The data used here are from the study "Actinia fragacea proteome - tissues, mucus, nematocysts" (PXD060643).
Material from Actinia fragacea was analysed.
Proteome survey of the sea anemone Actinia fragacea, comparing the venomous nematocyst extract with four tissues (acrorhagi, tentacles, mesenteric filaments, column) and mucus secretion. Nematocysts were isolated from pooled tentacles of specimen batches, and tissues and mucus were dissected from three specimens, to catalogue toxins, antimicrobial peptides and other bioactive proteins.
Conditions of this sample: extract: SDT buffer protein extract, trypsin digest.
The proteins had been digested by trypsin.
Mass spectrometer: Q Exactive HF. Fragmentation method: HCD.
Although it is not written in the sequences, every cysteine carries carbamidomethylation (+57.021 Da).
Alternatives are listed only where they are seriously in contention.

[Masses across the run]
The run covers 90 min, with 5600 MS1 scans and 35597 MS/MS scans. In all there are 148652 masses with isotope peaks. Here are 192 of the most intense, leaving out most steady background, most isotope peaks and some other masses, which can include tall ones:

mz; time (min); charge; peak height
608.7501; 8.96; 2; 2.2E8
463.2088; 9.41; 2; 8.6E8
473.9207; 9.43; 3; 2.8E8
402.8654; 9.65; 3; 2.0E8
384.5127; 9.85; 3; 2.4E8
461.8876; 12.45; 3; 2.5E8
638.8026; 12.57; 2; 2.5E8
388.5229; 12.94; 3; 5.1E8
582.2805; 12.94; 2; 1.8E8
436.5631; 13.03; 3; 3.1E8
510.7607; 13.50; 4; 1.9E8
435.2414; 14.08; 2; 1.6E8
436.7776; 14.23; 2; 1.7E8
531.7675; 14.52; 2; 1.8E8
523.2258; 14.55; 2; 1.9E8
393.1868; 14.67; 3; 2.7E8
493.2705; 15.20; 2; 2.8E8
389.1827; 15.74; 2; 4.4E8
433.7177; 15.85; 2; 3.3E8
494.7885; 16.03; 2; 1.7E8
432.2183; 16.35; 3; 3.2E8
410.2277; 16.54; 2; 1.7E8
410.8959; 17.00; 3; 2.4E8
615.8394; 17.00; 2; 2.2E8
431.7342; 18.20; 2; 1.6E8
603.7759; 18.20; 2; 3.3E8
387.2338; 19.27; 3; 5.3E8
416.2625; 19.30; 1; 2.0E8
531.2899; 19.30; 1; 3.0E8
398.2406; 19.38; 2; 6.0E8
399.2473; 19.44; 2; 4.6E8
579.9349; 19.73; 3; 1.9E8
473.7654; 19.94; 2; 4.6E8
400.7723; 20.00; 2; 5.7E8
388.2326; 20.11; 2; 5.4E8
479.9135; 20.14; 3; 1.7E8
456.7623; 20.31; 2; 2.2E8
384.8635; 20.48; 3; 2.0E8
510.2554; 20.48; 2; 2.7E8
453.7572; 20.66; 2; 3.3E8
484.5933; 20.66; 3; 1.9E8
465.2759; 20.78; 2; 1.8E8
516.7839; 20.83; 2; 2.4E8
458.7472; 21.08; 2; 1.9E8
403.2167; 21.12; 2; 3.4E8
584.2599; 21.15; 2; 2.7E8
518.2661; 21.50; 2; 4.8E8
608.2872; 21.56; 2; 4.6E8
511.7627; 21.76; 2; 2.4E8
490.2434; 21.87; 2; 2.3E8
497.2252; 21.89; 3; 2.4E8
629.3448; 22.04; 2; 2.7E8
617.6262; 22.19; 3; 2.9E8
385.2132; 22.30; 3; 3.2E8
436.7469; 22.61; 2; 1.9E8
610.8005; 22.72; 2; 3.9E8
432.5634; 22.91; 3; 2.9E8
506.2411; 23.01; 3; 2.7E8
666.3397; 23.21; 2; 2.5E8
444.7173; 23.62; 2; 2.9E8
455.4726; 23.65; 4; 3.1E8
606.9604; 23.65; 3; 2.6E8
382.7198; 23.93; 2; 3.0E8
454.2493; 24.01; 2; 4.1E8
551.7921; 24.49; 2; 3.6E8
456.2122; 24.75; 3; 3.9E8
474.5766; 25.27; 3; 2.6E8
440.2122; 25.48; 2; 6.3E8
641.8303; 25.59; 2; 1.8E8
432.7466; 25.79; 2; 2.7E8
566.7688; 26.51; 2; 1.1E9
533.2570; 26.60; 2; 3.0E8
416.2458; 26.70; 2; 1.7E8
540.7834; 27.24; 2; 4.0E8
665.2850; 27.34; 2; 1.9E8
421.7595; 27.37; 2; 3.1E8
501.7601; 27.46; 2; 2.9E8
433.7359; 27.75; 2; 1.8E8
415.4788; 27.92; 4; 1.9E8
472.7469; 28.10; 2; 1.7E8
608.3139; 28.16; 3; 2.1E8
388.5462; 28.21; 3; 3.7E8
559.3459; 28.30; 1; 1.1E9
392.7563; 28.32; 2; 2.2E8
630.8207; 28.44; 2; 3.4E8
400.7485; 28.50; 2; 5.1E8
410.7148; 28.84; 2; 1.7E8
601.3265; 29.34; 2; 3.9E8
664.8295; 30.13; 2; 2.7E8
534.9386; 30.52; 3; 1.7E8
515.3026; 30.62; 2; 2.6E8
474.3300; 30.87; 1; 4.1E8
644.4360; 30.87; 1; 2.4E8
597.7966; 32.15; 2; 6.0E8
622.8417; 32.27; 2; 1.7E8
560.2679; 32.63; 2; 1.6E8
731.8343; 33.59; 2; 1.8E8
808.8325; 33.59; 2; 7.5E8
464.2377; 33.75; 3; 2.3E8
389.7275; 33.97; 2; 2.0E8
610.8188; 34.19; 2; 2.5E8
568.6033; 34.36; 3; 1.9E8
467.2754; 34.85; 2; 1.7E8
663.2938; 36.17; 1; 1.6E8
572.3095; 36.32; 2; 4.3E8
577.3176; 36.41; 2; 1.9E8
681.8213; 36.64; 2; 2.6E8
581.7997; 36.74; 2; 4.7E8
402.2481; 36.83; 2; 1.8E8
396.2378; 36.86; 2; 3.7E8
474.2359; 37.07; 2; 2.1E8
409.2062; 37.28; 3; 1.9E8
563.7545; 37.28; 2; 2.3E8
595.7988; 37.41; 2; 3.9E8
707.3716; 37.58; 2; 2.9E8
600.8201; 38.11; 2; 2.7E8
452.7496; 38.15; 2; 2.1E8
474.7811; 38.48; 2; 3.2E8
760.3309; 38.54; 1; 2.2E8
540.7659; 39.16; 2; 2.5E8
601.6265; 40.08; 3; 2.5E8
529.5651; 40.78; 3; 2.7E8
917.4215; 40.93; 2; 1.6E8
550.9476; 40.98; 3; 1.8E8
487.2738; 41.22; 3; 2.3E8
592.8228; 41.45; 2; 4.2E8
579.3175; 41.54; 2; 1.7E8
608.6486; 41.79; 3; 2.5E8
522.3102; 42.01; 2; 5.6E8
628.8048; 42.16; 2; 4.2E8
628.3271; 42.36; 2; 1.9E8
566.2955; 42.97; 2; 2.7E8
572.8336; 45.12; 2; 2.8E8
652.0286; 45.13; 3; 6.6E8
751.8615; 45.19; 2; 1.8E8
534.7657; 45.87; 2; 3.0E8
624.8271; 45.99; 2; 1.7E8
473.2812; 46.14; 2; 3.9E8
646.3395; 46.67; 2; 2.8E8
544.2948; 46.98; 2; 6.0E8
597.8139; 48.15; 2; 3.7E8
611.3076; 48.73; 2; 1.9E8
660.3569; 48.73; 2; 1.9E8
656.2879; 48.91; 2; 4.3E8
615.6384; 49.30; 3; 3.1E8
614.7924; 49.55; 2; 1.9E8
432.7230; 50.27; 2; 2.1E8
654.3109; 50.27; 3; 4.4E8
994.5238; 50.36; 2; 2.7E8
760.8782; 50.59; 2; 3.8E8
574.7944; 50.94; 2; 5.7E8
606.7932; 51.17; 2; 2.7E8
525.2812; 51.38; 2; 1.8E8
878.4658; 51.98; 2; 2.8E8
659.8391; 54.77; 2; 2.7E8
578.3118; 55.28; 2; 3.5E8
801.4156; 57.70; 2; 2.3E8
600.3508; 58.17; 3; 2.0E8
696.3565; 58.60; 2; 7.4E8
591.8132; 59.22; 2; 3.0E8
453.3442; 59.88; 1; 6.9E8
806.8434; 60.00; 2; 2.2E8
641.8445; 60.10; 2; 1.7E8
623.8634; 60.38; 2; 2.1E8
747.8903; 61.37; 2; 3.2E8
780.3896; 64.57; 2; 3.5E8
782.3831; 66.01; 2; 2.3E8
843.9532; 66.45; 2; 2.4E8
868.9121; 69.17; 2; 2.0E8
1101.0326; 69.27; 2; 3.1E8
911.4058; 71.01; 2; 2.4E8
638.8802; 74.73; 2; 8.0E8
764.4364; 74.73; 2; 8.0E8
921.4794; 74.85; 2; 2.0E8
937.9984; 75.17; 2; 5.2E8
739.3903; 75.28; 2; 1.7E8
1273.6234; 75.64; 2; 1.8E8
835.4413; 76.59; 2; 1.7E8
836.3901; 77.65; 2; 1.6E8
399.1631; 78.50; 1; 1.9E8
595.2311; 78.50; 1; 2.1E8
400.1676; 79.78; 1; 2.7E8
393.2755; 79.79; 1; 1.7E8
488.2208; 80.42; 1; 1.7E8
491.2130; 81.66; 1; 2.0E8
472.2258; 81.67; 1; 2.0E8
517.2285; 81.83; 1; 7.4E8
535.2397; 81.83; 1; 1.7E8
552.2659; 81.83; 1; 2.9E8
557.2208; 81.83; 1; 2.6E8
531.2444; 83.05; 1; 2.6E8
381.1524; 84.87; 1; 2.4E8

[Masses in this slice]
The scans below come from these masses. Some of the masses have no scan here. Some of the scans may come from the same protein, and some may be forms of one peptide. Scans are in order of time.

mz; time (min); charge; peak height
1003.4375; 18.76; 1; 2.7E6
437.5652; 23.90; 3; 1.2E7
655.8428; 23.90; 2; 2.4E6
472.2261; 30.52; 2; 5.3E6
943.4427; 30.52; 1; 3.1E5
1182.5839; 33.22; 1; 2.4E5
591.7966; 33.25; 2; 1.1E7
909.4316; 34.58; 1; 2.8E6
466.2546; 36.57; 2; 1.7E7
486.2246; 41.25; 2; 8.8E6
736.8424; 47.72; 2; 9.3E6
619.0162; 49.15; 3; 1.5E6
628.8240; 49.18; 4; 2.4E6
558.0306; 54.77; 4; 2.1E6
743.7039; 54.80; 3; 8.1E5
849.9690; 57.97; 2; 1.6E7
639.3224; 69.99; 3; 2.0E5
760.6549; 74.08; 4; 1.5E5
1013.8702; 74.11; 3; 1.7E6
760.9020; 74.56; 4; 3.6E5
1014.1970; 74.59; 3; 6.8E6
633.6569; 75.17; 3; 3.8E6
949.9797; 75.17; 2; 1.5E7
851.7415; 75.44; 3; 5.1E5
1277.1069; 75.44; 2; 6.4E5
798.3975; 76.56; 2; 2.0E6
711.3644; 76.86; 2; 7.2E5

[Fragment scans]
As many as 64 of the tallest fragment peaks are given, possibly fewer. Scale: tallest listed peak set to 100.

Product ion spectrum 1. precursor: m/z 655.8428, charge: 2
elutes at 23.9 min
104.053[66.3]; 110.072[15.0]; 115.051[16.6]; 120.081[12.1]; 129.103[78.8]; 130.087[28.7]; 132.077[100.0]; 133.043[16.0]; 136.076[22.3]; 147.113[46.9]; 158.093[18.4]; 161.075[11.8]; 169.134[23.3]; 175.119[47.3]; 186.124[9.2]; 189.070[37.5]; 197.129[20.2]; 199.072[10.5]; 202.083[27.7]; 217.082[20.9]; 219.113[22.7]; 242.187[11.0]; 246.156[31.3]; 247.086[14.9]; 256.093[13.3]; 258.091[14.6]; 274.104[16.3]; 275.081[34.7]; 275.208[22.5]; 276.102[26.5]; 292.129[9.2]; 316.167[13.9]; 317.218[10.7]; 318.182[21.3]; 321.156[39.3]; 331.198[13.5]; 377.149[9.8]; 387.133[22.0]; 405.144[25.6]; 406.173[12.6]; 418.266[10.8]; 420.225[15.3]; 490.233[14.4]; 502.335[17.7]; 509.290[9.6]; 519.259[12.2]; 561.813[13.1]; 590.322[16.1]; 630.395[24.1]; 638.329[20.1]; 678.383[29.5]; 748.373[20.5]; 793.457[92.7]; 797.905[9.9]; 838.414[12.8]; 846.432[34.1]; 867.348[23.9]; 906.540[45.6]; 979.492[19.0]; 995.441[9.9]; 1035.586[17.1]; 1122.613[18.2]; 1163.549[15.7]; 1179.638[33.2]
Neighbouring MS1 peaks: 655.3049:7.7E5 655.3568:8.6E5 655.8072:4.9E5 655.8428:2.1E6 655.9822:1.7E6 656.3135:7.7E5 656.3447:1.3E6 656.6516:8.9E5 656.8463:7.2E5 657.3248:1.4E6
Hits:
1. MGSEIYQNLKK [99%]
Source protein: Enolase (LOC116297526, A0A6P8I1G4, Actinia tenebrosa)
Ions assigned: 793.457 [y6], 129.103 [y1-H2O], 104.053 [M immonium], 147.113 [y1], 906.540 [y7], 189.070 [b2], 1179.638 [y10], 130.087 [y1-NH3], 276.102 [b3], 405.144 [b4], 630.395 [y5], 275.208 [y2], 136.076 [Y immonium], 387.133 [b4-H2O], 1122.613 [y9], 502.335 [y4], 1035.586 [y8], 274.104 [int GSE], 590.322 [y10++], 258.091 [b3-H2O], 256.093 [int GSE-H2O], 561.813 [y9++], 406.173 [int YQN], 519.259 [int IYQN], 161.075 [a2], 377.149 [a4], 509.290 [y8-H2O++]

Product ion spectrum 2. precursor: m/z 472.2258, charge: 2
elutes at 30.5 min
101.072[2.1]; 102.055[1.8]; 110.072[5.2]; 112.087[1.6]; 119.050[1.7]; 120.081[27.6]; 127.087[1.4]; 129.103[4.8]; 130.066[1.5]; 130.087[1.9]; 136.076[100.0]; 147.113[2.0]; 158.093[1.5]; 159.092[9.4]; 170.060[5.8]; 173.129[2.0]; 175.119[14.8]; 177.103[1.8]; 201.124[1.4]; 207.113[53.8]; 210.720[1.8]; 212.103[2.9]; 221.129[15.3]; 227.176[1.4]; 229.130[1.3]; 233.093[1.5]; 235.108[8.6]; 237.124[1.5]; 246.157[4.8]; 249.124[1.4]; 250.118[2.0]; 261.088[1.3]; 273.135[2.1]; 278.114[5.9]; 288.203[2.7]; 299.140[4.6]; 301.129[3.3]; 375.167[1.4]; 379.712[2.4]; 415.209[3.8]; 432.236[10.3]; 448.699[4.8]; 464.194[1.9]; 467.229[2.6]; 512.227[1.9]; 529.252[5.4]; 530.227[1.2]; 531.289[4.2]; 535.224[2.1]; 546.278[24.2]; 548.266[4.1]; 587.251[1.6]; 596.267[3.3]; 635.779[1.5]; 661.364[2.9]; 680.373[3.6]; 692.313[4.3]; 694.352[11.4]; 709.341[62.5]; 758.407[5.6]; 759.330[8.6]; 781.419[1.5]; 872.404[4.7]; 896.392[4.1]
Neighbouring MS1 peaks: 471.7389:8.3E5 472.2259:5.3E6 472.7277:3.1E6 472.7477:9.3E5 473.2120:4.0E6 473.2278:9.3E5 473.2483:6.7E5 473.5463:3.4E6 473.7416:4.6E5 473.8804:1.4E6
Hits:
1. AYYNWAR [99%]
Source protein: Endothelin-converting enzyme 1-like (LOC116299037, A0A6P8I6D8, Actinia tenebrosa)
Ions assigned: 136.076 [Y immonium], 709.341 [y5], 207.113 [a2], 546.278 [y4], 175.119 [y1], 432.236 [y3], 159.092 [W immonium], 235.108 [b2], 278.114 [int YN], 529.252 [y4-NH3], 246.157 [y2], 872.404 [y6], 692.313 [y5-NH3], 415.209 [y3-NH3], 301.129 [int NW], 273.135 [int NW-CO], 250.118 [int YN-CO], 464.194 [int YNW], 112.087 [R-NH3 immonium], 158.093 [y1-NH3], 229.130 [y2-NH3]

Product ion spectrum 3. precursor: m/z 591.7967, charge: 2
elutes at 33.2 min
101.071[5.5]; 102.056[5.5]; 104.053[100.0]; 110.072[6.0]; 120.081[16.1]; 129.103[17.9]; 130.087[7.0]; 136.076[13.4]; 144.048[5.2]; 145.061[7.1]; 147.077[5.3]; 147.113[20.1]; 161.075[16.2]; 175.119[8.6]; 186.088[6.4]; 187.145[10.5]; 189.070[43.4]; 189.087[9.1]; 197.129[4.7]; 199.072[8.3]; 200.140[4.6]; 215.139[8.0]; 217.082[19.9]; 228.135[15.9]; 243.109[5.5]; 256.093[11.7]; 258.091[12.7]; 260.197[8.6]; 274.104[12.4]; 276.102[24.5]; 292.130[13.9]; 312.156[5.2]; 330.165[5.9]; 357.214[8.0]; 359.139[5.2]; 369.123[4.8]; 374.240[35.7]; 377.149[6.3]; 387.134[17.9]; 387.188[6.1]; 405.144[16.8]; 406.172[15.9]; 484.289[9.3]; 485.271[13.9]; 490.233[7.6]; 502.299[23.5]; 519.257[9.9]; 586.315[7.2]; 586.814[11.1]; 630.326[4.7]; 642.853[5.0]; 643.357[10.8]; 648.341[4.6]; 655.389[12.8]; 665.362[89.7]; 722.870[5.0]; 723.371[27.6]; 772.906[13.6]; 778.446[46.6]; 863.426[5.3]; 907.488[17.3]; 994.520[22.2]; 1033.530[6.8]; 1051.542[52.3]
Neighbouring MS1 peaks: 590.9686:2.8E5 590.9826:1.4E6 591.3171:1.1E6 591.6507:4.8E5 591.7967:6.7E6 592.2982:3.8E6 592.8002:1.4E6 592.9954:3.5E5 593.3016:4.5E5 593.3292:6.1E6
Compared with scan 1, the neutral mass is about 128.09 Da lighter. Shared peaks include scan 1's b2, b3, b4 and y1. Shifted by that mass: that scan's y4 to 374.240 (y3 here), y5 to 502.299 (y4 here), y6 to 665.362 (y5 here), y7 to 778.446 (y6 here), y8 to 907.488 (y7 here).
Hits:
1. MGSEIYQNLK [99%]
Source protein: Enolase (LOC116297526, A0A6P8I1G4, Actinia tenebrosa)
Ions assigned: 104.053 [M immonium], 665.362 [y5], 1051.542 [y9], 778.446 [y6], 189.070 [b2], 374.240 [y3], 276.102 [b3], 502.299 [y4], 994.520 [y8], 147.113 [y1], 217.082 [int SE], 387.134 [b4-H2O], 129.103 [y1-H2O], 907.488 [y7], 405.144 [b4], 161.075 [a2], 406.172 [int YQN], 228.135 [int NL], 292.130 [int YQ], 485.271 [y4-NH3], 136.076 [Y immonium], 258.091 [b3-H2O], 274.104 [int GSE], 256.093 [int GSE-H2O], 519.257 [int IYQN], 484.289 [y4-H2O], 189.087 [int SE-CO], 260.197 [y2], 199.072 [int SE-H2O], 357.214 [y3-NH3], 145.061 [int GS], 130.087 [y1-NH3], 1033.530 [y9-H2O], 377.149 [a4], 387.188 [int GSEI], 330.165 [int SEI], 101.071 [Q immonium], 102.056 [E immonium], 243.109 [int QN], 312.156 [int SEI-H2O], 648.341 [y5-NH3], 200.140 [int NL-CO]

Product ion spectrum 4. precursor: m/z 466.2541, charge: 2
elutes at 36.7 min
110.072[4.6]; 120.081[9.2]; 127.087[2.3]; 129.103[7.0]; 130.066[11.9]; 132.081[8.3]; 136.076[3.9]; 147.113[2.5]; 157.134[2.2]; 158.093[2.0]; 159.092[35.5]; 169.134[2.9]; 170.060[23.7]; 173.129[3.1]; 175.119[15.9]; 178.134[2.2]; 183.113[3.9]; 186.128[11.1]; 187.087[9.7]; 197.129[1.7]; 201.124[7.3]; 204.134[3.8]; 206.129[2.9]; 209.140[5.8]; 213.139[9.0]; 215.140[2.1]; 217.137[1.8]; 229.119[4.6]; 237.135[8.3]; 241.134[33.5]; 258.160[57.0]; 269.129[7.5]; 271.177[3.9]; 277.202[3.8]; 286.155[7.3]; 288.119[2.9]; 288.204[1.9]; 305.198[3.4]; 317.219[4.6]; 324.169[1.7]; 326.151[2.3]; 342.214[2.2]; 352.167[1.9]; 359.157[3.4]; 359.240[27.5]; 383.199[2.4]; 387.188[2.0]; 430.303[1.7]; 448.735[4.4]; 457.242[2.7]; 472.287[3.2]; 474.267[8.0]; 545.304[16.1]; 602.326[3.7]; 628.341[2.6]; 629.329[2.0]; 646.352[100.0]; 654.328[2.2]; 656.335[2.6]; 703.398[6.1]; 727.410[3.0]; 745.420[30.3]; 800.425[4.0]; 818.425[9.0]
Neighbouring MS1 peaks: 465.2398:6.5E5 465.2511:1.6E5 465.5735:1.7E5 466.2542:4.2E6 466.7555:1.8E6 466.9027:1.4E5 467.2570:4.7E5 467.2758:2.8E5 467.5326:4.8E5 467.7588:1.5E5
Hits:
1. WVTADALR [99%]
Source protein: Enolase (LOC116297526, A0A6P8I1G4, Actinia tenebrosa)
Ions assigned: 646.352 [y6], 258.160 [a2], 159.092 [W immonium], 745.420 [y7], 359.240 [y3], 545.304 [y5], 175.119 [y1], 474.267 [y4], 201.124 [int VT], 286.155 [b2], 183.113 [int VT-H2O], 271.177 [y2-NH3], 359.157 [int TADA], 173.129 [int VT-CO], 727.410 [y7-H2O], 288.119 [int TAD], 628.341 [y6-H2O], 342.214 [y3-NH3], 629.329 [y6-NH3], 158.093 [y1-NH3], 387.188 [int VTAD], 288.204 [y2]

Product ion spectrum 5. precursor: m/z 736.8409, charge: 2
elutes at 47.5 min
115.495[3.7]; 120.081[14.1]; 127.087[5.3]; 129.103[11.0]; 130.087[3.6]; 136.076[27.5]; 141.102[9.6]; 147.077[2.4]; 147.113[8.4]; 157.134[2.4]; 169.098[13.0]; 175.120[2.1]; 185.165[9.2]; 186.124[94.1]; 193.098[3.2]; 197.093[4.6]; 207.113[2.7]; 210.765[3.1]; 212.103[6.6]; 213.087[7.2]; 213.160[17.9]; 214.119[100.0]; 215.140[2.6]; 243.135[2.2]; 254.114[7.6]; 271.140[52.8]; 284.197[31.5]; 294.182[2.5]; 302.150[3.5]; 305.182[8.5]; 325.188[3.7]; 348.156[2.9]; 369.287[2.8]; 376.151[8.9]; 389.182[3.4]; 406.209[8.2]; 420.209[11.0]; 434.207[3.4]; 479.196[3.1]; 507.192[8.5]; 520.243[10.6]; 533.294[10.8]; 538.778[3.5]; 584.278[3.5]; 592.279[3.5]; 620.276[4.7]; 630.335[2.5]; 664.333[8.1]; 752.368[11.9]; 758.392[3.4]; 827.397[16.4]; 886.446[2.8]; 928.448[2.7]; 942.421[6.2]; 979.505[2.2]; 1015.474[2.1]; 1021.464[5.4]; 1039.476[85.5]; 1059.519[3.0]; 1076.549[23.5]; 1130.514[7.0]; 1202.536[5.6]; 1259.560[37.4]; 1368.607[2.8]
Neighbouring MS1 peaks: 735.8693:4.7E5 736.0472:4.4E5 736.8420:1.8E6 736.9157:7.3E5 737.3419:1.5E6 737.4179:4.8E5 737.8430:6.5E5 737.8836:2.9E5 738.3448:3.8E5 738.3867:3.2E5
Hits:
1. NVGYPDYMLDSAK [99%]
Source protein: Endothelin-converting enzyme 1-like (LOC116299037, A0A6P8I6D8, Actinia tenebrosa)
Ions assigned: 214.119 [b2], 186.124 [a2], 1039.476 [y9], 271.140 [b3], 1259.560 [y11], 136.076 [Y immonium], 827.397 [y7], 129.103 [y1-H2O], 420.209 [y4], 533.294 [y5], 520.243 [y9++], 376.151 [int YPD], 507.192 [int PDYM], 305.182 [y3], 147.113 [y1], 406.209 [a4], 664.333 [y6], 254.114 [b3-NH3], 213.087 [int PD], 942.421 [y8], 1202.536 [y10], 1021.464 [y9-H2O], 620.276 [int PDYML], 197.093 [b2-NH3], 130.087 [y1-NH3], 434.207 [b4]

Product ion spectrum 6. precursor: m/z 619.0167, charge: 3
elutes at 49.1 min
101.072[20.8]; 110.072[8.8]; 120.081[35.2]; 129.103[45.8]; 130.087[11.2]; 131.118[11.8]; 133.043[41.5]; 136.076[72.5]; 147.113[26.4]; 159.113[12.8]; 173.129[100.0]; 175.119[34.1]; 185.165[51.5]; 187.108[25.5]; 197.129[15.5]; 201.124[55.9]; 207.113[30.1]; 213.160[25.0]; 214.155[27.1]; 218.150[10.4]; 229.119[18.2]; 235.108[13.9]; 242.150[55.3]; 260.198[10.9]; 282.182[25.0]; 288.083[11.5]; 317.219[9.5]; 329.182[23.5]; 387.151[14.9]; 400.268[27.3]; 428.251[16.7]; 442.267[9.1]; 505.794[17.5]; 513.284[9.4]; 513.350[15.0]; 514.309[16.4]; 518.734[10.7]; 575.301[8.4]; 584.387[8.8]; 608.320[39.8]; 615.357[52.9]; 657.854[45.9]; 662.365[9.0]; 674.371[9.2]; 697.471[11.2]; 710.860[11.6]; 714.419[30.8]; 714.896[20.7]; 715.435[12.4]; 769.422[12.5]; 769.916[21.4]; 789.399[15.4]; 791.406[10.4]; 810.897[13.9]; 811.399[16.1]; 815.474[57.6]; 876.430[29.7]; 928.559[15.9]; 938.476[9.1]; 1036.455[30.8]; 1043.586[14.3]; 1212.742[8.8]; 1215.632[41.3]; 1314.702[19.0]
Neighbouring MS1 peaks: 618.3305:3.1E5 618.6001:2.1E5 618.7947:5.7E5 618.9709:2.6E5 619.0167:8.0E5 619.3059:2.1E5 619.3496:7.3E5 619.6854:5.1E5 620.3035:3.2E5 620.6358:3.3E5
Hits:
1. VSIQIVGDDLTVTNPKR [99%]
Source protein: Enolase (LOC116297526, A0A6P8I1G4, Actinia tenebrosa)
Ions assigned: 815.474 [y7], 615.357 [y5], 657.854 [y12++], 1215.632 [y11], 608.320 [y11++], 175.119 [y1], 400.268 [y3], 187.108 [b2], 282.182 [b3-H2O], 329.182 [int SIQ], 769.916 [y14-NH3++], 101.072 [Q immonium], 1314.702 [y12], 428.251 [b4], 514.309 [y4], 928.559 [y8], 387.151 [int VGDD], 1043.586 [y9], 159.113 [a2], 769.422 [y14-H2O++], 288.083 [int GDD], 442.267 [int SIQI]

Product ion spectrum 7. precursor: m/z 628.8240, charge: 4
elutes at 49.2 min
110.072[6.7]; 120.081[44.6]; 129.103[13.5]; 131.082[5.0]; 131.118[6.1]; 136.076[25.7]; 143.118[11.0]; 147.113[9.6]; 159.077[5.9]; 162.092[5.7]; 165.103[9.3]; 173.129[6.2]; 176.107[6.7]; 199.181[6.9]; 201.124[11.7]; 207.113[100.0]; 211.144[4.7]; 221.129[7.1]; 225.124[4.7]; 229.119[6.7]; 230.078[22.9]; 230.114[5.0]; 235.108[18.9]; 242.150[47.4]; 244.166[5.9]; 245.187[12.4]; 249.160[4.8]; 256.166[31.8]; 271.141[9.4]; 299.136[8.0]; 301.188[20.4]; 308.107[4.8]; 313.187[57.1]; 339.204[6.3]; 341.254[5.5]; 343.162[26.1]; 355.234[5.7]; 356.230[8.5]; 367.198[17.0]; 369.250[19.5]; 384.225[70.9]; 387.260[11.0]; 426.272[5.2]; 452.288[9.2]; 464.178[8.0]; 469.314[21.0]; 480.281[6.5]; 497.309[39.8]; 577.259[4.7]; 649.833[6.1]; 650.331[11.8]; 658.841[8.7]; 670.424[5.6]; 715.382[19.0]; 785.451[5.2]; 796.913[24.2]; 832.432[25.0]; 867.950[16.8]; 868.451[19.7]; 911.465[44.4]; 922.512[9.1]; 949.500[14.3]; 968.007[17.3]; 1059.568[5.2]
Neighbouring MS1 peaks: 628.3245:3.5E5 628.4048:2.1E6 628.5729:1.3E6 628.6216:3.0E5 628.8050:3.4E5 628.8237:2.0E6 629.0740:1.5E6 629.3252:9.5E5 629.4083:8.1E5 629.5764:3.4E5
Hits:
1. SFNDLISAAYIQEHHDQLKGPK via the M+1 peak [99%]
Source protein: Endothelin-converting enzyme 1-like (LOC116299037, A0A6P8I6D8, Actinia tenebrosa)
Ions assigned: 207.113 [a2], 384.225 [y7-H2O++], 242.150 [int IQ], 120.081 [F immonium], 911.465 [y16++], 343.162 [int NDL], 136.076 [Y immonium], 832.432 [y14++], 796.913 [y13++], 230.078 [int ND], 301.188 [y3], 868.451 [y15++ iso1], 715.382 [y12++], 235.108 [b2], 968.007 [y17++], 867.950 [y15++], 129.103 [y1-H2O], 650.331 [y11-NH3++], 201.124 [int IS], 147.113 [y1], 922.512 [y8], 658.841 [y11++], 464.178 [b4], 110.072 [H immonium], 229.119 [int DL], 173.129 [int IS-CO], 649.833 [y11-H2O++], 159.077 [int SA], 244.166 [y2], 670.424 [y6], 785.451 [y7], 1059.568 [y9], 131.082 [int SA-CO], 230.114 [int SAA], 577.259 [b5]

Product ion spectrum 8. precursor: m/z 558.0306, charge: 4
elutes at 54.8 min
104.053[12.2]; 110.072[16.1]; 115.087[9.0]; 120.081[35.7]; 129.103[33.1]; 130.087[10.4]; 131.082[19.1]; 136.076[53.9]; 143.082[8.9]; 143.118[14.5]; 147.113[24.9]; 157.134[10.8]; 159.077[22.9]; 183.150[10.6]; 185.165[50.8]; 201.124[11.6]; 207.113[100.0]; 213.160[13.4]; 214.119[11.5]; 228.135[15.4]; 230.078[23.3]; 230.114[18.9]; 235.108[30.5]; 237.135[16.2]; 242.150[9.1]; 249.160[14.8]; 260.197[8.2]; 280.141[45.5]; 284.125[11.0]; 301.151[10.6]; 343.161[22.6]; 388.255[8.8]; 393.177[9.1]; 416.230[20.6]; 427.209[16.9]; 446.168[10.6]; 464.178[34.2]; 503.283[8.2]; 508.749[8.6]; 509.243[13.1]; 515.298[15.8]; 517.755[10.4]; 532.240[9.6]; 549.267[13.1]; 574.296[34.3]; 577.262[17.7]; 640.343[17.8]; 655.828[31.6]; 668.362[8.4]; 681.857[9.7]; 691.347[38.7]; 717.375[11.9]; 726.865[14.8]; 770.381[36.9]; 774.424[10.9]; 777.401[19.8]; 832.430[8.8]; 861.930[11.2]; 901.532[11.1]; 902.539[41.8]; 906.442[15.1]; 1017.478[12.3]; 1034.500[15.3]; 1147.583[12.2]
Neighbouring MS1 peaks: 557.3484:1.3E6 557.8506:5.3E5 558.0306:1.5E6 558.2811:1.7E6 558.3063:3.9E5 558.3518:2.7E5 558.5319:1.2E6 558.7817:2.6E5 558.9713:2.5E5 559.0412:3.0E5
Hits:
1. SFNDLISAAYIQEHHDQLK [99%]
Source protein: Endothelin-converting enzyme 1-like (LOC116299037, A0A6P8I6D8, Actinia tenebrosa)
Ions assigned: 207.113 [a2], 136.076 [Y immonium], 691.347 [y11++], 770.381 [y13++], 120.081 [F immonium], 574.296 [y9++], 464.178 [b4], 129.103 [y1-H2O], 655.828 [y10++], 235.108 [b2], 147.113 [y1], 230.078 [int ND], 159.077 [int SA], 343.161 [int NDL], 777.401 [y6], 131.082 [int SA-CO], 230.114 [int SAA], 640.343 [y5], 577.262 [b5], 110.072 [H immonium], 1034.500 [y8], 906.442 [y7], 726.865 [y12++], 509.243 [y8-NH3++], 549.267 [a5], 1017.478 [y8-NH3], 1147.583 [y9], 201.124 [int IS], 214.119 [y5+++], 446.168 [b4-H2O], 517.755 [y8++], 130.087 [y1-NH3], 393.177 [int SAAY], 242.150 [int IQ], 115.087 [int AA-CO], 143.082 [int AA], 388.255 [y3], 508.749 [y8-H2O++], 260.197 [y2], 503.283 [y4]

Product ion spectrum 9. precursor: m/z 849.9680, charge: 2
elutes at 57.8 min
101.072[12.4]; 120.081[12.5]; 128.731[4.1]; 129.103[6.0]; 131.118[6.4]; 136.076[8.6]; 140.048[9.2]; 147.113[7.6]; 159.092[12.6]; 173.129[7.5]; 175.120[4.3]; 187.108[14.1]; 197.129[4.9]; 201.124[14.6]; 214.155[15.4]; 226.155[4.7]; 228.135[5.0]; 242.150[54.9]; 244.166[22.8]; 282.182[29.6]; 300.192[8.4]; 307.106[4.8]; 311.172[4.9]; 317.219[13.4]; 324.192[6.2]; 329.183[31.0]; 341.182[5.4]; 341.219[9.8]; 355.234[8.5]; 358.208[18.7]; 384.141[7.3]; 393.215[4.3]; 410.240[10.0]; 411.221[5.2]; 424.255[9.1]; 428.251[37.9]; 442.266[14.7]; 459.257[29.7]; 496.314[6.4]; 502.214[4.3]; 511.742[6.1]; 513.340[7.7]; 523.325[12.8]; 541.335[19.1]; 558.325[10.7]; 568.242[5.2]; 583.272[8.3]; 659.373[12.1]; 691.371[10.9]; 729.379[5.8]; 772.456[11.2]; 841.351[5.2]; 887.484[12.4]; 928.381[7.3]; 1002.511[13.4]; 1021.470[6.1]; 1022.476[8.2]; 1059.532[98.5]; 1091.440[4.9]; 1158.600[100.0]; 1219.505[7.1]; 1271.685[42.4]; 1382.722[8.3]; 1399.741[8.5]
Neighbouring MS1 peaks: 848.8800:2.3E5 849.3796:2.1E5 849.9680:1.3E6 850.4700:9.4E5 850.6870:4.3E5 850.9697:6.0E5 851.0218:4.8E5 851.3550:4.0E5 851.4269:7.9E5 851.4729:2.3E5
Relative to scan 6, this peptide measures about 156.11 Da lighter. Recurring here: that scan's b2 and b4. Moved by the same mass: scan 6's y3 to 244.166 (y2 here), y4 to 358.208 (y3 here), y5 to 459.257 (y4 here), y7 to 659.373 (y6 here), y8 to 772.456 (y7 here).
Hits:
1. VSIQIVGDDLTVTNPK [99%]
Source protein: Enolase (LOC116297526, A0A6P8I1G4, Actinia tenebrosa)
Ions assigned: 1158.600 [y11], 1059.532 [y10], 242.150 [int IQ], 1271.685 [y12], 428.251 [b4], 329.183 [int SIQ], 459.257 [y4], 282.182 [b3-H2O], 244.166 [y2], 541.335 [b5], 358.208 [y3], 214.155 [int IQ-CO], 442.266 [int SIQI], 201.124 [int SI], 187.108 [b2], 1002.511 [y9], 523.325 [b5-H2O], 101.072 [Q immonium], 887.484 [y8], 659.373 [y6], 772.456 [y7], 691.371 [y13-H2O++], 558.325 [y5], 410.240 [b4-H2O], 341.219 [int QIV], 1399.741 [y13], 355.234 [int IQI], 300.192 [b3], 1382.722 [y13-NH3], 513.340 [a5], 147.113 [y1], 173.129 [int SI-CO], 129.103 [y1-H2O], 341.182 [y3-NH3], 411.221 [b4-NH3], 311.172 [int SIQ-H2O], 226.155 [y2-H2O]

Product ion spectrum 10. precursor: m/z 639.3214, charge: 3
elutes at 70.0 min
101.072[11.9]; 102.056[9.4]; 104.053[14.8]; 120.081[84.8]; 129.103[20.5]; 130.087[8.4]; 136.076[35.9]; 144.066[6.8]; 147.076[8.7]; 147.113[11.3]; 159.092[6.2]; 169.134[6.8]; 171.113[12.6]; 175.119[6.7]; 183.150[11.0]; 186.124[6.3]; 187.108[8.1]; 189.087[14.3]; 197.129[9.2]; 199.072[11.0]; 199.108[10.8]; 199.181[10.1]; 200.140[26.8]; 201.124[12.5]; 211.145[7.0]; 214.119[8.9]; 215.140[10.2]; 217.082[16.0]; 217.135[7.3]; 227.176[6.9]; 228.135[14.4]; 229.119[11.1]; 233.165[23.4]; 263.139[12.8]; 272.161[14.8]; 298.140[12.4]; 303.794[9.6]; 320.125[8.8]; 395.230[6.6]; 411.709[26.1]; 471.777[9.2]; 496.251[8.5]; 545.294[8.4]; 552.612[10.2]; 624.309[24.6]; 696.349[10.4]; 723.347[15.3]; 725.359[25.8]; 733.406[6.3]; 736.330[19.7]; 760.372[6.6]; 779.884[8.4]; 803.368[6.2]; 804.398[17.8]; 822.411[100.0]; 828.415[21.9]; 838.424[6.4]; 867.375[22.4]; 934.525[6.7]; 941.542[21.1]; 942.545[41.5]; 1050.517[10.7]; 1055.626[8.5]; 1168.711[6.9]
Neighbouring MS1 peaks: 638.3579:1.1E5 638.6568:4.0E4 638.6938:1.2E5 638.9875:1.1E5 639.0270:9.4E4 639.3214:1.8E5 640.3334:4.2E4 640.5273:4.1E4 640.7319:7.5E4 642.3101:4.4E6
Hits:
1. LAM[Oxidation]QEFMLLPTGASSFR via the M+1 peak [80%]
2. LAMQEFM[Oxidation]LLPTGASSFR via the M+1 peak [10%]
Source protein: Enolase (LOC116297526, A0A6P8I1G4, Actinia tenebrosa)
Ions assigned under the best match: 822.411 [y8], 120.081 [F immonium], 411.709 [y8++], 725.359 [y7], 624.309 [y6], 867.375 [b7], 736.330 [b6], 804.398 [y8-H2O], 104.053 [M immonium], 101.072 [Q immonium], 102.056 [E immonium], 496.251 [y4], 175.119 [y1]

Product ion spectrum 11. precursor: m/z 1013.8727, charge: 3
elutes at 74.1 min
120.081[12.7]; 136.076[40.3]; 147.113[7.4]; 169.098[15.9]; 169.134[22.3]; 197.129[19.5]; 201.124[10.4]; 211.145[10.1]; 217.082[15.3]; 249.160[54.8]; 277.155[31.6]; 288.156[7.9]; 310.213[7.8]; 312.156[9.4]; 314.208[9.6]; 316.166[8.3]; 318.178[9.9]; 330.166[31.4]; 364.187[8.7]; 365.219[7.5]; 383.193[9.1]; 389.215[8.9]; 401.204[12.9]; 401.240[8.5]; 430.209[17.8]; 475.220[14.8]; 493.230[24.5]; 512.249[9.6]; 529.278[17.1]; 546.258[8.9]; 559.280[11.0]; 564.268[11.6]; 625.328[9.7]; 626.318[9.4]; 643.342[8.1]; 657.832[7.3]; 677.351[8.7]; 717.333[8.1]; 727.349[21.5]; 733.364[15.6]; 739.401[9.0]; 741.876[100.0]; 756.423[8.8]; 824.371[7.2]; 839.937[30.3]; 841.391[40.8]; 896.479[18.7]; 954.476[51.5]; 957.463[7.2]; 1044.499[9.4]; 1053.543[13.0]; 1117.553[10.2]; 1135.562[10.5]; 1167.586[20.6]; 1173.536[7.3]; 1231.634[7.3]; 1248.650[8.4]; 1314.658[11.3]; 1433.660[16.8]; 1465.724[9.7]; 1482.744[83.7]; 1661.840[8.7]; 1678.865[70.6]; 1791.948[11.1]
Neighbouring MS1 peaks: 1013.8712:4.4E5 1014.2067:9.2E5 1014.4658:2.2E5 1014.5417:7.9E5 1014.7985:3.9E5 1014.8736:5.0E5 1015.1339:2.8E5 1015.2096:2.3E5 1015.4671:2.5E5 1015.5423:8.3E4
Hits:
1. YISELAGNSTVILPVPAFNVINGGSHAGNK [95%]
Source protein: Enolase (LOC116297526, A0A6P8I1G4, Actinia tenebrosa)
Ions assigned: 741.876 [y15++], 1482.744 [y15], 1678.865 [y17], 249.160 [a2], 954.476 [y10], 841.391 [y9], 136.076 [Y immonium], 277.155 [b2], 330.166 [int ISE], 839.937 [y17++], 493.230 [b4], 169.134 [int PV-CO], 727.349 [y8], 1167.586 [y12], 197.129 [int PV], 896.479 [y18++], 430.209 [int PAFN], 529.278 [int PAFNV], 169.098 [int PA], 733.364 [y15-NH3++], 217.082 [int SE], 475.220 [b4-H2O], 1053.543 [y11], 401.204 [int SELA], 120.081 [F immonium], 1314.658 [y13], 1791.948 [y18], 1135.562 [b11], 201.124 [int IS], 1117.553 [b11-H2O], 211.145 [int LP], 318.178 [y3], 1465.724 [y15-NH3], 314.208 [int TVI], 312.156 [int ISE-H2O], 389.215 [y4], 364.187 [b3], 1661.840 [y17-NH3], 677.351 [b6], 401.240 [int STVI], 1248.650 [b12], 316.166 [int PAF], 288.156 [int STV], 310.213 [int LPV], 365.219 [int PVPA], 147.113 [y1], 657.832 [y13++], 824.371 [y9-NH3]

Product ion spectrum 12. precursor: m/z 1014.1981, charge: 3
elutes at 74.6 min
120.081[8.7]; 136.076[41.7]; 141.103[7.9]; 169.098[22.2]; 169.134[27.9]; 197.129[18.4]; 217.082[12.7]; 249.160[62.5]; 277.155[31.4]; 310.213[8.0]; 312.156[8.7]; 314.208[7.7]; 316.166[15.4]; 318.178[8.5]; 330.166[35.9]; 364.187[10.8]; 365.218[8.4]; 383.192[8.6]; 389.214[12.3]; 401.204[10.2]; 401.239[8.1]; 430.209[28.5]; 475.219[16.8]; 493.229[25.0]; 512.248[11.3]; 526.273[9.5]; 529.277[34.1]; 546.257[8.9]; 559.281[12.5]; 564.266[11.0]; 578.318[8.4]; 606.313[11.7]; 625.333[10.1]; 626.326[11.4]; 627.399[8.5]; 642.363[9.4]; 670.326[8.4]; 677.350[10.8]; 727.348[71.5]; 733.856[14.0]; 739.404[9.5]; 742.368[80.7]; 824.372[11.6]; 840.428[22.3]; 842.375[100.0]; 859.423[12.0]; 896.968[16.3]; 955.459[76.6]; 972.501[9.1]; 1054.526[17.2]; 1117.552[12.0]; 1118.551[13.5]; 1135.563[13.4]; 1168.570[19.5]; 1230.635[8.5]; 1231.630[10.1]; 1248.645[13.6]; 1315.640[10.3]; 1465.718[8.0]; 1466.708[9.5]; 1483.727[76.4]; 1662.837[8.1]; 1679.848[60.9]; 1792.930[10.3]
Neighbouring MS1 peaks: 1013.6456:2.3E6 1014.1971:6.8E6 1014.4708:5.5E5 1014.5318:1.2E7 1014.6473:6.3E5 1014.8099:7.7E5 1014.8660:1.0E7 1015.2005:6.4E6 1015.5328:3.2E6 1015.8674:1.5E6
Against scan 11, the neutral mass is about 0.98 Da heavier. Shared peaks include scan 11's b3, b4, b6, b11, b12, y3, y4 and y8. Shifted by that mass: that scan's y9 to 842.375, y10 to 955.459, y11 to 1054.526, y12 to 1168.570, y13 to 1315.640.
Hits:
1. YISELAGNSTVILPVPAFNVIN[Deamidated]GGSHAGNK [99%]
Source protein: Enolase (LOC116297526, A0A6P8I1G4, Actinia tenebrosa)
Ions assigned: 842.375 [y9], 742.368 [y15++], 955.459 [y10], 1483.727 [y15], 727.348 [y8], 249.160 [a2], 1679.848 [y17], 136.076 [Y immonium], 330.166 [int ISE], 529.277 [int PAFNV], 277.155 [b2], 430.209 [int PAFN], 169.134 [int PV-CO], 493.229 [b4], 840.428 [y17++], 169.098 [int PA], 1168.570 [y12], 197.129 [int PV], 1054.526 [y11], 475.219 [b4-H2O], 896.968 [y18++], 316.166 [int PAF], 733.856 [y15-NH3++], 1248.645 [b12], 1118.551 [b11-H2O iso1], 1135.563 [b11], 217.082 [int SE], 389.214 [y4], 1117.552 [b11-H2O], 606.313 [b5], 824.372 [y9-H2O], 626.326 [int PVPAFN], 364.187 [b3], 677.350 [b6], 1315.640 [y13], 1792.930 [y18], 401.204 [int SELA], 1231.630 [b12-NH3], 526.273 [y5], 1466.708 [y15-NH3], 642.363 [int PAFNVI], 312.156 [int ISE-H2O], 120.081 [F immonium], 318.178 [y3], 1230.635 [b12-H2O], 365.218 [int PVPA], 670.326 [y7], 578.318 [a5], 1662.837 [y17-NH3], 401.239 [int STVI], 1465.718 [y15-H2O], 310.213 [int LPV], 141.103 [int PA-CO], 314.208 [int TVI]

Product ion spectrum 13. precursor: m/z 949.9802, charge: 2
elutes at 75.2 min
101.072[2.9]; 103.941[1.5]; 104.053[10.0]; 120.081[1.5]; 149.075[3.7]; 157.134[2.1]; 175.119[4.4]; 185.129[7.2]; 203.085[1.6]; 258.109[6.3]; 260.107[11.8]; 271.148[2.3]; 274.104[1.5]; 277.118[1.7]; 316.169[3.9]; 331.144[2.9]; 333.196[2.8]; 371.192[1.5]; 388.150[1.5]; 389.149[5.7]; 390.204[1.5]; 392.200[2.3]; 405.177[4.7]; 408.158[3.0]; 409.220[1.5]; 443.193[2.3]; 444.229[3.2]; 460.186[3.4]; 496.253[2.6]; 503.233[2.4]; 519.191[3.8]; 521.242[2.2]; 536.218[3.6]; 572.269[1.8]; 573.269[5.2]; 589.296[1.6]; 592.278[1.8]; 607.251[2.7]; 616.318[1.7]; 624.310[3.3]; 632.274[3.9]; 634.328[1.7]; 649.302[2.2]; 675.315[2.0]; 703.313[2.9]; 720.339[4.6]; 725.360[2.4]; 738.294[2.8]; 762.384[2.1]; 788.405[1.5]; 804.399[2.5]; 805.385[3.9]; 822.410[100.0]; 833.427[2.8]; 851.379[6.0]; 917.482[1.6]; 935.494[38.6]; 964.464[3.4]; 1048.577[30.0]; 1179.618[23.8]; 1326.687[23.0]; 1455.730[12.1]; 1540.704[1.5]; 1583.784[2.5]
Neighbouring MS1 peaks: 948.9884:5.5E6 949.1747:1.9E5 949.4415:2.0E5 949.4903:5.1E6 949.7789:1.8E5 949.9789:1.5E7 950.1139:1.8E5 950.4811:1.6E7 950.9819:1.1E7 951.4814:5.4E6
Hits:
1. LAMQEFMLLPTGASSFR [99%]
Source protein: Enolase (LOC116297526, A0A6P8I1G4, Actinia tenebrosa)
Ions assigned: 822.410 [y8], 935.494 [y9], 1048.577 [y10], 1179.618 [y11], 1326.687 [y12], 1455.730 [y13], 260.107 [int MQ], 104.053 [M immonium], 185.129 [b2], 258.109 [int QE], 851.379 [b7], 389.149 [int MQE], 573.269 [b5], 405.177 [int QEF], 720.339 [b6], 175.119 [y1], 316.169 [b3], 805.385 [y8-NH3], 536.218 [int MQEF], 460.186 [int AMQE], 964.464 [b8], 624.310 [y6], 444.229 [b4], 408.158 [int EFM], 101.072 [Q immonium], 703.313 [b6-NH3], 331.144 [int AMQ], 496.253 [y4], 1583.784 [y14], 804.399 [y8-H2O], 725.360 [y7], 392.200 [int FML], 521.242 [int EFML], 157.134 [a2], 277.118 [int EF], 203.085 [int AM], 917.482 [y9-H2O], 409.220 [y3], 120.081 [F immonium]

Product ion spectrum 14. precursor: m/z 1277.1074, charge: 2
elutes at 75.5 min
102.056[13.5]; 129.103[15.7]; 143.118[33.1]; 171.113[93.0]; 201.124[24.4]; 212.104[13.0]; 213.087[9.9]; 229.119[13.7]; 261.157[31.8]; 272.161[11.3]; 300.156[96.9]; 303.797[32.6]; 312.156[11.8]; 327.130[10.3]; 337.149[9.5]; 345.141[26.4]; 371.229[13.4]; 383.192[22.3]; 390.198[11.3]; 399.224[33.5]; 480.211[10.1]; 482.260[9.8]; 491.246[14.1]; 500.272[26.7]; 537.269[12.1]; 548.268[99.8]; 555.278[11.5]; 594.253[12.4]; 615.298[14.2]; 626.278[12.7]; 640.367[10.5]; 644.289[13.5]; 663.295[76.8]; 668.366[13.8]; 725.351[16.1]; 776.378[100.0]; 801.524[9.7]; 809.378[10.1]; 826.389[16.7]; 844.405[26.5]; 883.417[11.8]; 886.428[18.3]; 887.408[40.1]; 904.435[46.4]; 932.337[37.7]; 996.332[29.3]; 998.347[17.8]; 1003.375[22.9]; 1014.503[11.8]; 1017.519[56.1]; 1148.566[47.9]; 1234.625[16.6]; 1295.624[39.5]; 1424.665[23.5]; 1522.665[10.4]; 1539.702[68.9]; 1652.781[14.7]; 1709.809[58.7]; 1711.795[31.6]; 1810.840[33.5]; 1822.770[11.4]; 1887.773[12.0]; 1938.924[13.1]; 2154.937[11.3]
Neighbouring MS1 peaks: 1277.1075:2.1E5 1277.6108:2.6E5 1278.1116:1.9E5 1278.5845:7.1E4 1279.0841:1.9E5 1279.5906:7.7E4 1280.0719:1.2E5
Hits:
1. GLEVTDQTGIDEFMLQLDGTENK [99%]
Source protein: Enolase (LOC116297526, A0A6P8I1G4, Actinia tenebrosa)
Ions assigned: 776.378 [y7], 548.268 [y5], 300.156 [b3], 171.113 [b2], 663.295 [y6], 1539.702 [y13], 1709.809 [y15], 1017.519 [y9], 1148.566 [y10], 904.435 [y8], 887.408 [y8-NH3], 1295.624 [y11], 1810.840 [y16], 399.224 [b4], 143.118 [a2], 261.157 [y2], 500.272 [b5], 844.405 [b8], 345.141 [int TDQ], 201.124 [int VT], 1424.665 [y12], 886.428 [y8-H2O], 826.389 [b8-H2O], 725.351 [b7-H2O], 129.103 [y1-H2O], 1652.781 [y14], 615.298 [b6], 491.246 [y4], 229.119 [int EV], 102.056 [E immonium], 371.229 [a4], 1938.924 [y17], 883.417 [b9-H2O], 1014.503 [b10], 272.161 [a3], 390.198 [y3], 1522.665 [y13-NH3], 327.130 [int TDQ-H2O], 482.260 [b5-H2O]

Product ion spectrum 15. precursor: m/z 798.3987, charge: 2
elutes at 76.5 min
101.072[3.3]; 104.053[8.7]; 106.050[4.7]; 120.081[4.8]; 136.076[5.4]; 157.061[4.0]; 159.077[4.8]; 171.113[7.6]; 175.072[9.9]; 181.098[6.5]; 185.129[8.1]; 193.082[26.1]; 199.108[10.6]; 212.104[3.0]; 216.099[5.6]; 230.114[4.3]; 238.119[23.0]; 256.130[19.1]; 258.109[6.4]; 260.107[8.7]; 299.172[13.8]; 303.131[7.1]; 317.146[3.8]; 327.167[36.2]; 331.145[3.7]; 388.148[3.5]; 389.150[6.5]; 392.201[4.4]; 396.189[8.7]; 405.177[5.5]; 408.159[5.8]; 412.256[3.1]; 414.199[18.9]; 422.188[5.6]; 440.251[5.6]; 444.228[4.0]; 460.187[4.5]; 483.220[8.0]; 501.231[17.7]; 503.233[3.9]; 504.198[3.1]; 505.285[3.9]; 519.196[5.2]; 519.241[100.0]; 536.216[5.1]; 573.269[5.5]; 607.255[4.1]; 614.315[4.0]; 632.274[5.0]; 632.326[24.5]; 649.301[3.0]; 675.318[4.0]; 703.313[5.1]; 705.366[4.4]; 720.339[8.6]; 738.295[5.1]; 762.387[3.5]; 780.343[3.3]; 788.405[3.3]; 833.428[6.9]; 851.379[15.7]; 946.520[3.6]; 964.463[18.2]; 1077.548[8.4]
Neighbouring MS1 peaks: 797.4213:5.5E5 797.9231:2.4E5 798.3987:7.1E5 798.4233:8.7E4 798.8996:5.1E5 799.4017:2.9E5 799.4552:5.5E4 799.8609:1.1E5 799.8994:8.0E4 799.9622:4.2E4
Against scan 13, this peptide measures about 303.16 Da lighter. Recurring here: scan 13's b2, b4, b5, b6, b7 and b8. Shifted by that mass: that scan's y7 to 422.188 (y5 here), y8 to 519.241 (y6 here), y9 to 632.326 (y7 here).
Hits:
1. LAMQEFMLLPTGASS [99%]
Source protein: Enolase (LOC116297526, A0A6P8I1G4, Actinia tenebrosa)
Ions assigned: 519.241 [y6], 327.167 [int PTGA], 193.082 [y2], 632.326 [y7], 238.119 [int PTG-H2O], 256.130 [int PTG], 414.199 [int PTGAS], 964.463 [b8], 501.231 [y6-H2O], 851.379 [b7], 199.108 [int PT], 175.072 [y2-H2O], 104.053 [M immonium], 260.107 [int MQ], 720.339 [b6], 1077.548 [b9], 185.129 [b2], 171.113 [int PT-CO], 303.131 [y4-H2O], 389.150 [int MQE], 181.098 [int PT-H2O], 258.109 [int QE], 408.159 [int EFM], 422.188 [y5], 216.099 [int GAS], 405.177 [int QEF], 573.269 [b5], 536.216 [int MQEF], 703.313 [b6-NH3], 159.077 [int TG], 120.081 [F immonium], 106.050 [y1], 460.187 [int AMQE], 392.201 [int FML], 230.114 [int TGA], 614.315 [y7-H2O], 444.228 [b4], 505.285 [int FMLL], 317.146 [int TGAS], 331.145 [int AMQ], 101.072 [Q immonium], 212.104 [int TGA-H2O]

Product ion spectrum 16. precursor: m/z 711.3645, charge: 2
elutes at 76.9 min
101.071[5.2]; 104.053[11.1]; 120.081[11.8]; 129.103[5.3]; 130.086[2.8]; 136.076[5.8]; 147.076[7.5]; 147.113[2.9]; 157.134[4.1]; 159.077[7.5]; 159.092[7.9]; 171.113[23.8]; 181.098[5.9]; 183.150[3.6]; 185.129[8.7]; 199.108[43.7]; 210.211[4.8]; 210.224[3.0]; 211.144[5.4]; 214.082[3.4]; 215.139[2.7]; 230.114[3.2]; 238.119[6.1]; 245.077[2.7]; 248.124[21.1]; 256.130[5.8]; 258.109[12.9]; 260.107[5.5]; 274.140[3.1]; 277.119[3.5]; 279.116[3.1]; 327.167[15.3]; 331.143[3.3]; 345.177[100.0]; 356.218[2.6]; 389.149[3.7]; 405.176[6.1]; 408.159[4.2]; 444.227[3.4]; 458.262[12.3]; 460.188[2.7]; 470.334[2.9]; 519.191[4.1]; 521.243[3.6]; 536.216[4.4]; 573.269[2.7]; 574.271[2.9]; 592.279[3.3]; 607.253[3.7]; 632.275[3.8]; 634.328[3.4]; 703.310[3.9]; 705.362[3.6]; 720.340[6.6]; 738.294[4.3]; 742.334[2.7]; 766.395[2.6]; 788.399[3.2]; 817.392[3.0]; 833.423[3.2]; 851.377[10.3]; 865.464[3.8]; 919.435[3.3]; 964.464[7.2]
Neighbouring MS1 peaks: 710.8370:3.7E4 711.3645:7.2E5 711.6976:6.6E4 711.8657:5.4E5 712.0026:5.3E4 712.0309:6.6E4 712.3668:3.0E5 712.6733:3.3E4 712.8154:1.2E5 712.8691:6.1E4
Compared with scan 15, the neutral mass is about 174.07 Da lighter. The peaks in common include that scan's b2, b4, b5, b6, b7 and b8. Shifted by that mass: scan 15's y5 to 248.124 (y3 here), y6 to 345.177 (y4 here), y7 to 458.262 (y5 here).
Hits:
1. LAMQEFMLLPTGA [99%]
Source protein: Enolase (LOC116297526, A0A6P8I1G4, Actinia tenebrosa)
Ions assigned: 345.177 [y4], 199.108 [int PT], 171.113 [int PT-CO], 248.124 [y3], 327.167 [y4-H2O], 258.109 [int QE], 458.262 [y5], 120.081 [F immonium], 104.053 [M immonium], 851.377 [b7], 185.129 [b2], 159.077 [int TG], 147.076 [y2], 964.464 [b8], 720.340 [b6], 238.119 [int PTG-H2O], 405.176 [int QEF], 181.098 [int PT-H2O], 256.130 [int PTG], 260.107 [int MQ], 211.144 [int LP], 101.071 [Q immonium], 536.216 [int MQEF], 408.159 [int EFM], 157.134 [a2], 703.310 [b6-NH3], 389.149 [int MQE], 183.150 [int LP-CO], 521.243 [int EFML], 277.119 [int EF], 444.227 [b4], 331.143 [int AMQ], 230.114 [y3-H2O], 279.116 [int FM], 573.269 [b5], 460.188 [int AMQE]

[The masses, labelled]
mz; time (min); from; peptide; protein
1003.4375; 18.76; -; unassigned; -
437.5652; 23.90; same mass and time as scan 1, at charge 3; MGSEIYQNLKK; Enolase (A0A6P8I1G4)
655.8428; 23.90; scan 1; MGSEIYQNLKK; Enolase (A0A6P8I1G4)
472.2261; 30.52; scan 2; AYYNWAR; Endothelin-converting enzyme 1-like (A0A6P8I6D8)
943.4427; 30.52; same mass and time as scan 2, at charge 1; AYYNWAR; Endothelin-converting enzyme 1-like (A0A6P8I6D8)
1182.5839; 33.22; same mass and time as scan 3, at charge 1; MGSEIYQNLK; Enolase (A0A6P8I1G4)
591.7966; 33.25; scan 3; MGSEIYQNLK; Enolase (A0A6P8I1G4)
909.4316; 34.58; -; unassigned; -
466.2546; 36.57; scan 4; WVTADALR; Enolase (A0A6P8I1G4)
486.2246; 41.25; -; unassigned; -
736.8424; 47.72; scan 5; NVGYPDYMLDSAK; Endothelin-converting enzyme 1-like (A0A6P8I6D8)
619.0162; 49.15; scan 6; VSIQIVGDDLTVTNPKR; Enolase (A0A6P8I1G4)
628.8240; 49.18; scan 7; SFNDLISAAYIQEHHDQLKGPK via the M+1 peak; Endothelin-converting enzyme 1-like (A0A6P8I6D8)
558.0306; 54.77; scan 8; SFNDLISAAYIQEHHDQLK; Endothelin-converting enzyme 1-like (A0A6P8I6D8)
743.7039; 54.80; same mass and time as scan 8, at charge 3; SFNDLISAAYIQEHHDQLK; Endothelin-converting enzyme 1-like (A0A6P8I6D8)
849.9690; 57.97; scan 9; VSIQIVGDDLTVTNPK; Enolase (A0A6P8I1G4)
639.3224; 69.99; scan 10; LAM[Oxidation]QEFMLLPTGASSFR via the M+1 peak (site uncertain); Enolase (A0A6P8I1G4)
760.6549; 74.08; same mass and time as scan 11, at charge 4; YISELAGNSTVILPVPAFNVINGGSHAGNK; Enolase (A0A6P8I1G4)
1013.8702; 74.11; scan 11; YISELAGNSTVILPVPAFNVINGGSHAGNK; Enolase (A0A6P8I1G4)
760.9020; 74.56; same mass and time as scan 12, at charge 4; YISELAGNSTVILPVPAFNVIN[Deamidated]GGSHAGNK; Enolase (A0A6P8I1G4)
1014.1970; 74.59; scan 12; YISELAGNSTVILPVPAFNVIN[Deamidated]GGSHAGNK; Enolase (A0A6P8I1G4)
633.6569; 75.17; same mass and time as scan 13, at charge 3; LAMQEFMLLPTGASSFR; Enolase (A0A6P8I1G4)
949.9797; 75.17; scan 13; LAMQEFMLLPTGASSFR; Enolase (A0A6P8I1G4)
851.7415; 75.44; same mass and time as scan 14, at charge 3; GLEVTDQTGIDEFMLQLDGTENK; Enolase (A0A6P8I1G4)
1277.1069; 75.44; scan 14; GLEVTDQTGIDEFMLQLDGTENK; Enolase (A0A6P8I1G4)
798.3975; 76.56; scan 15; LAMQEFMLLPTGASS; Enolase (A0A6P8I1G4)
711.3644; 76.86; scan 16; LAMQEFMLLPTGA; Enolase (A0A6P8I1G4)

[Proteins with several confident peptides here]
- Scans 1, 3, 4, 6, 9, 10, 11, 12, 13, 14, 15 and 16: 10 peptides of Enolase (LOC116297526, A0A6P8I1G4, Actinia tenebrosa). These scans cover residues 127-149, 179-225, 230-240, 317-324 and 358-374 of its 480 residues.
- Scans 2, 5, 7 and 8: 4 peptides of Endothelin-converting enzyme 1-like (LOC116299037, A0A6P8I6D8, Actinia tenebrosa). These scans cover residues 404-425, 467-479 and 650-656 of its 747 residues.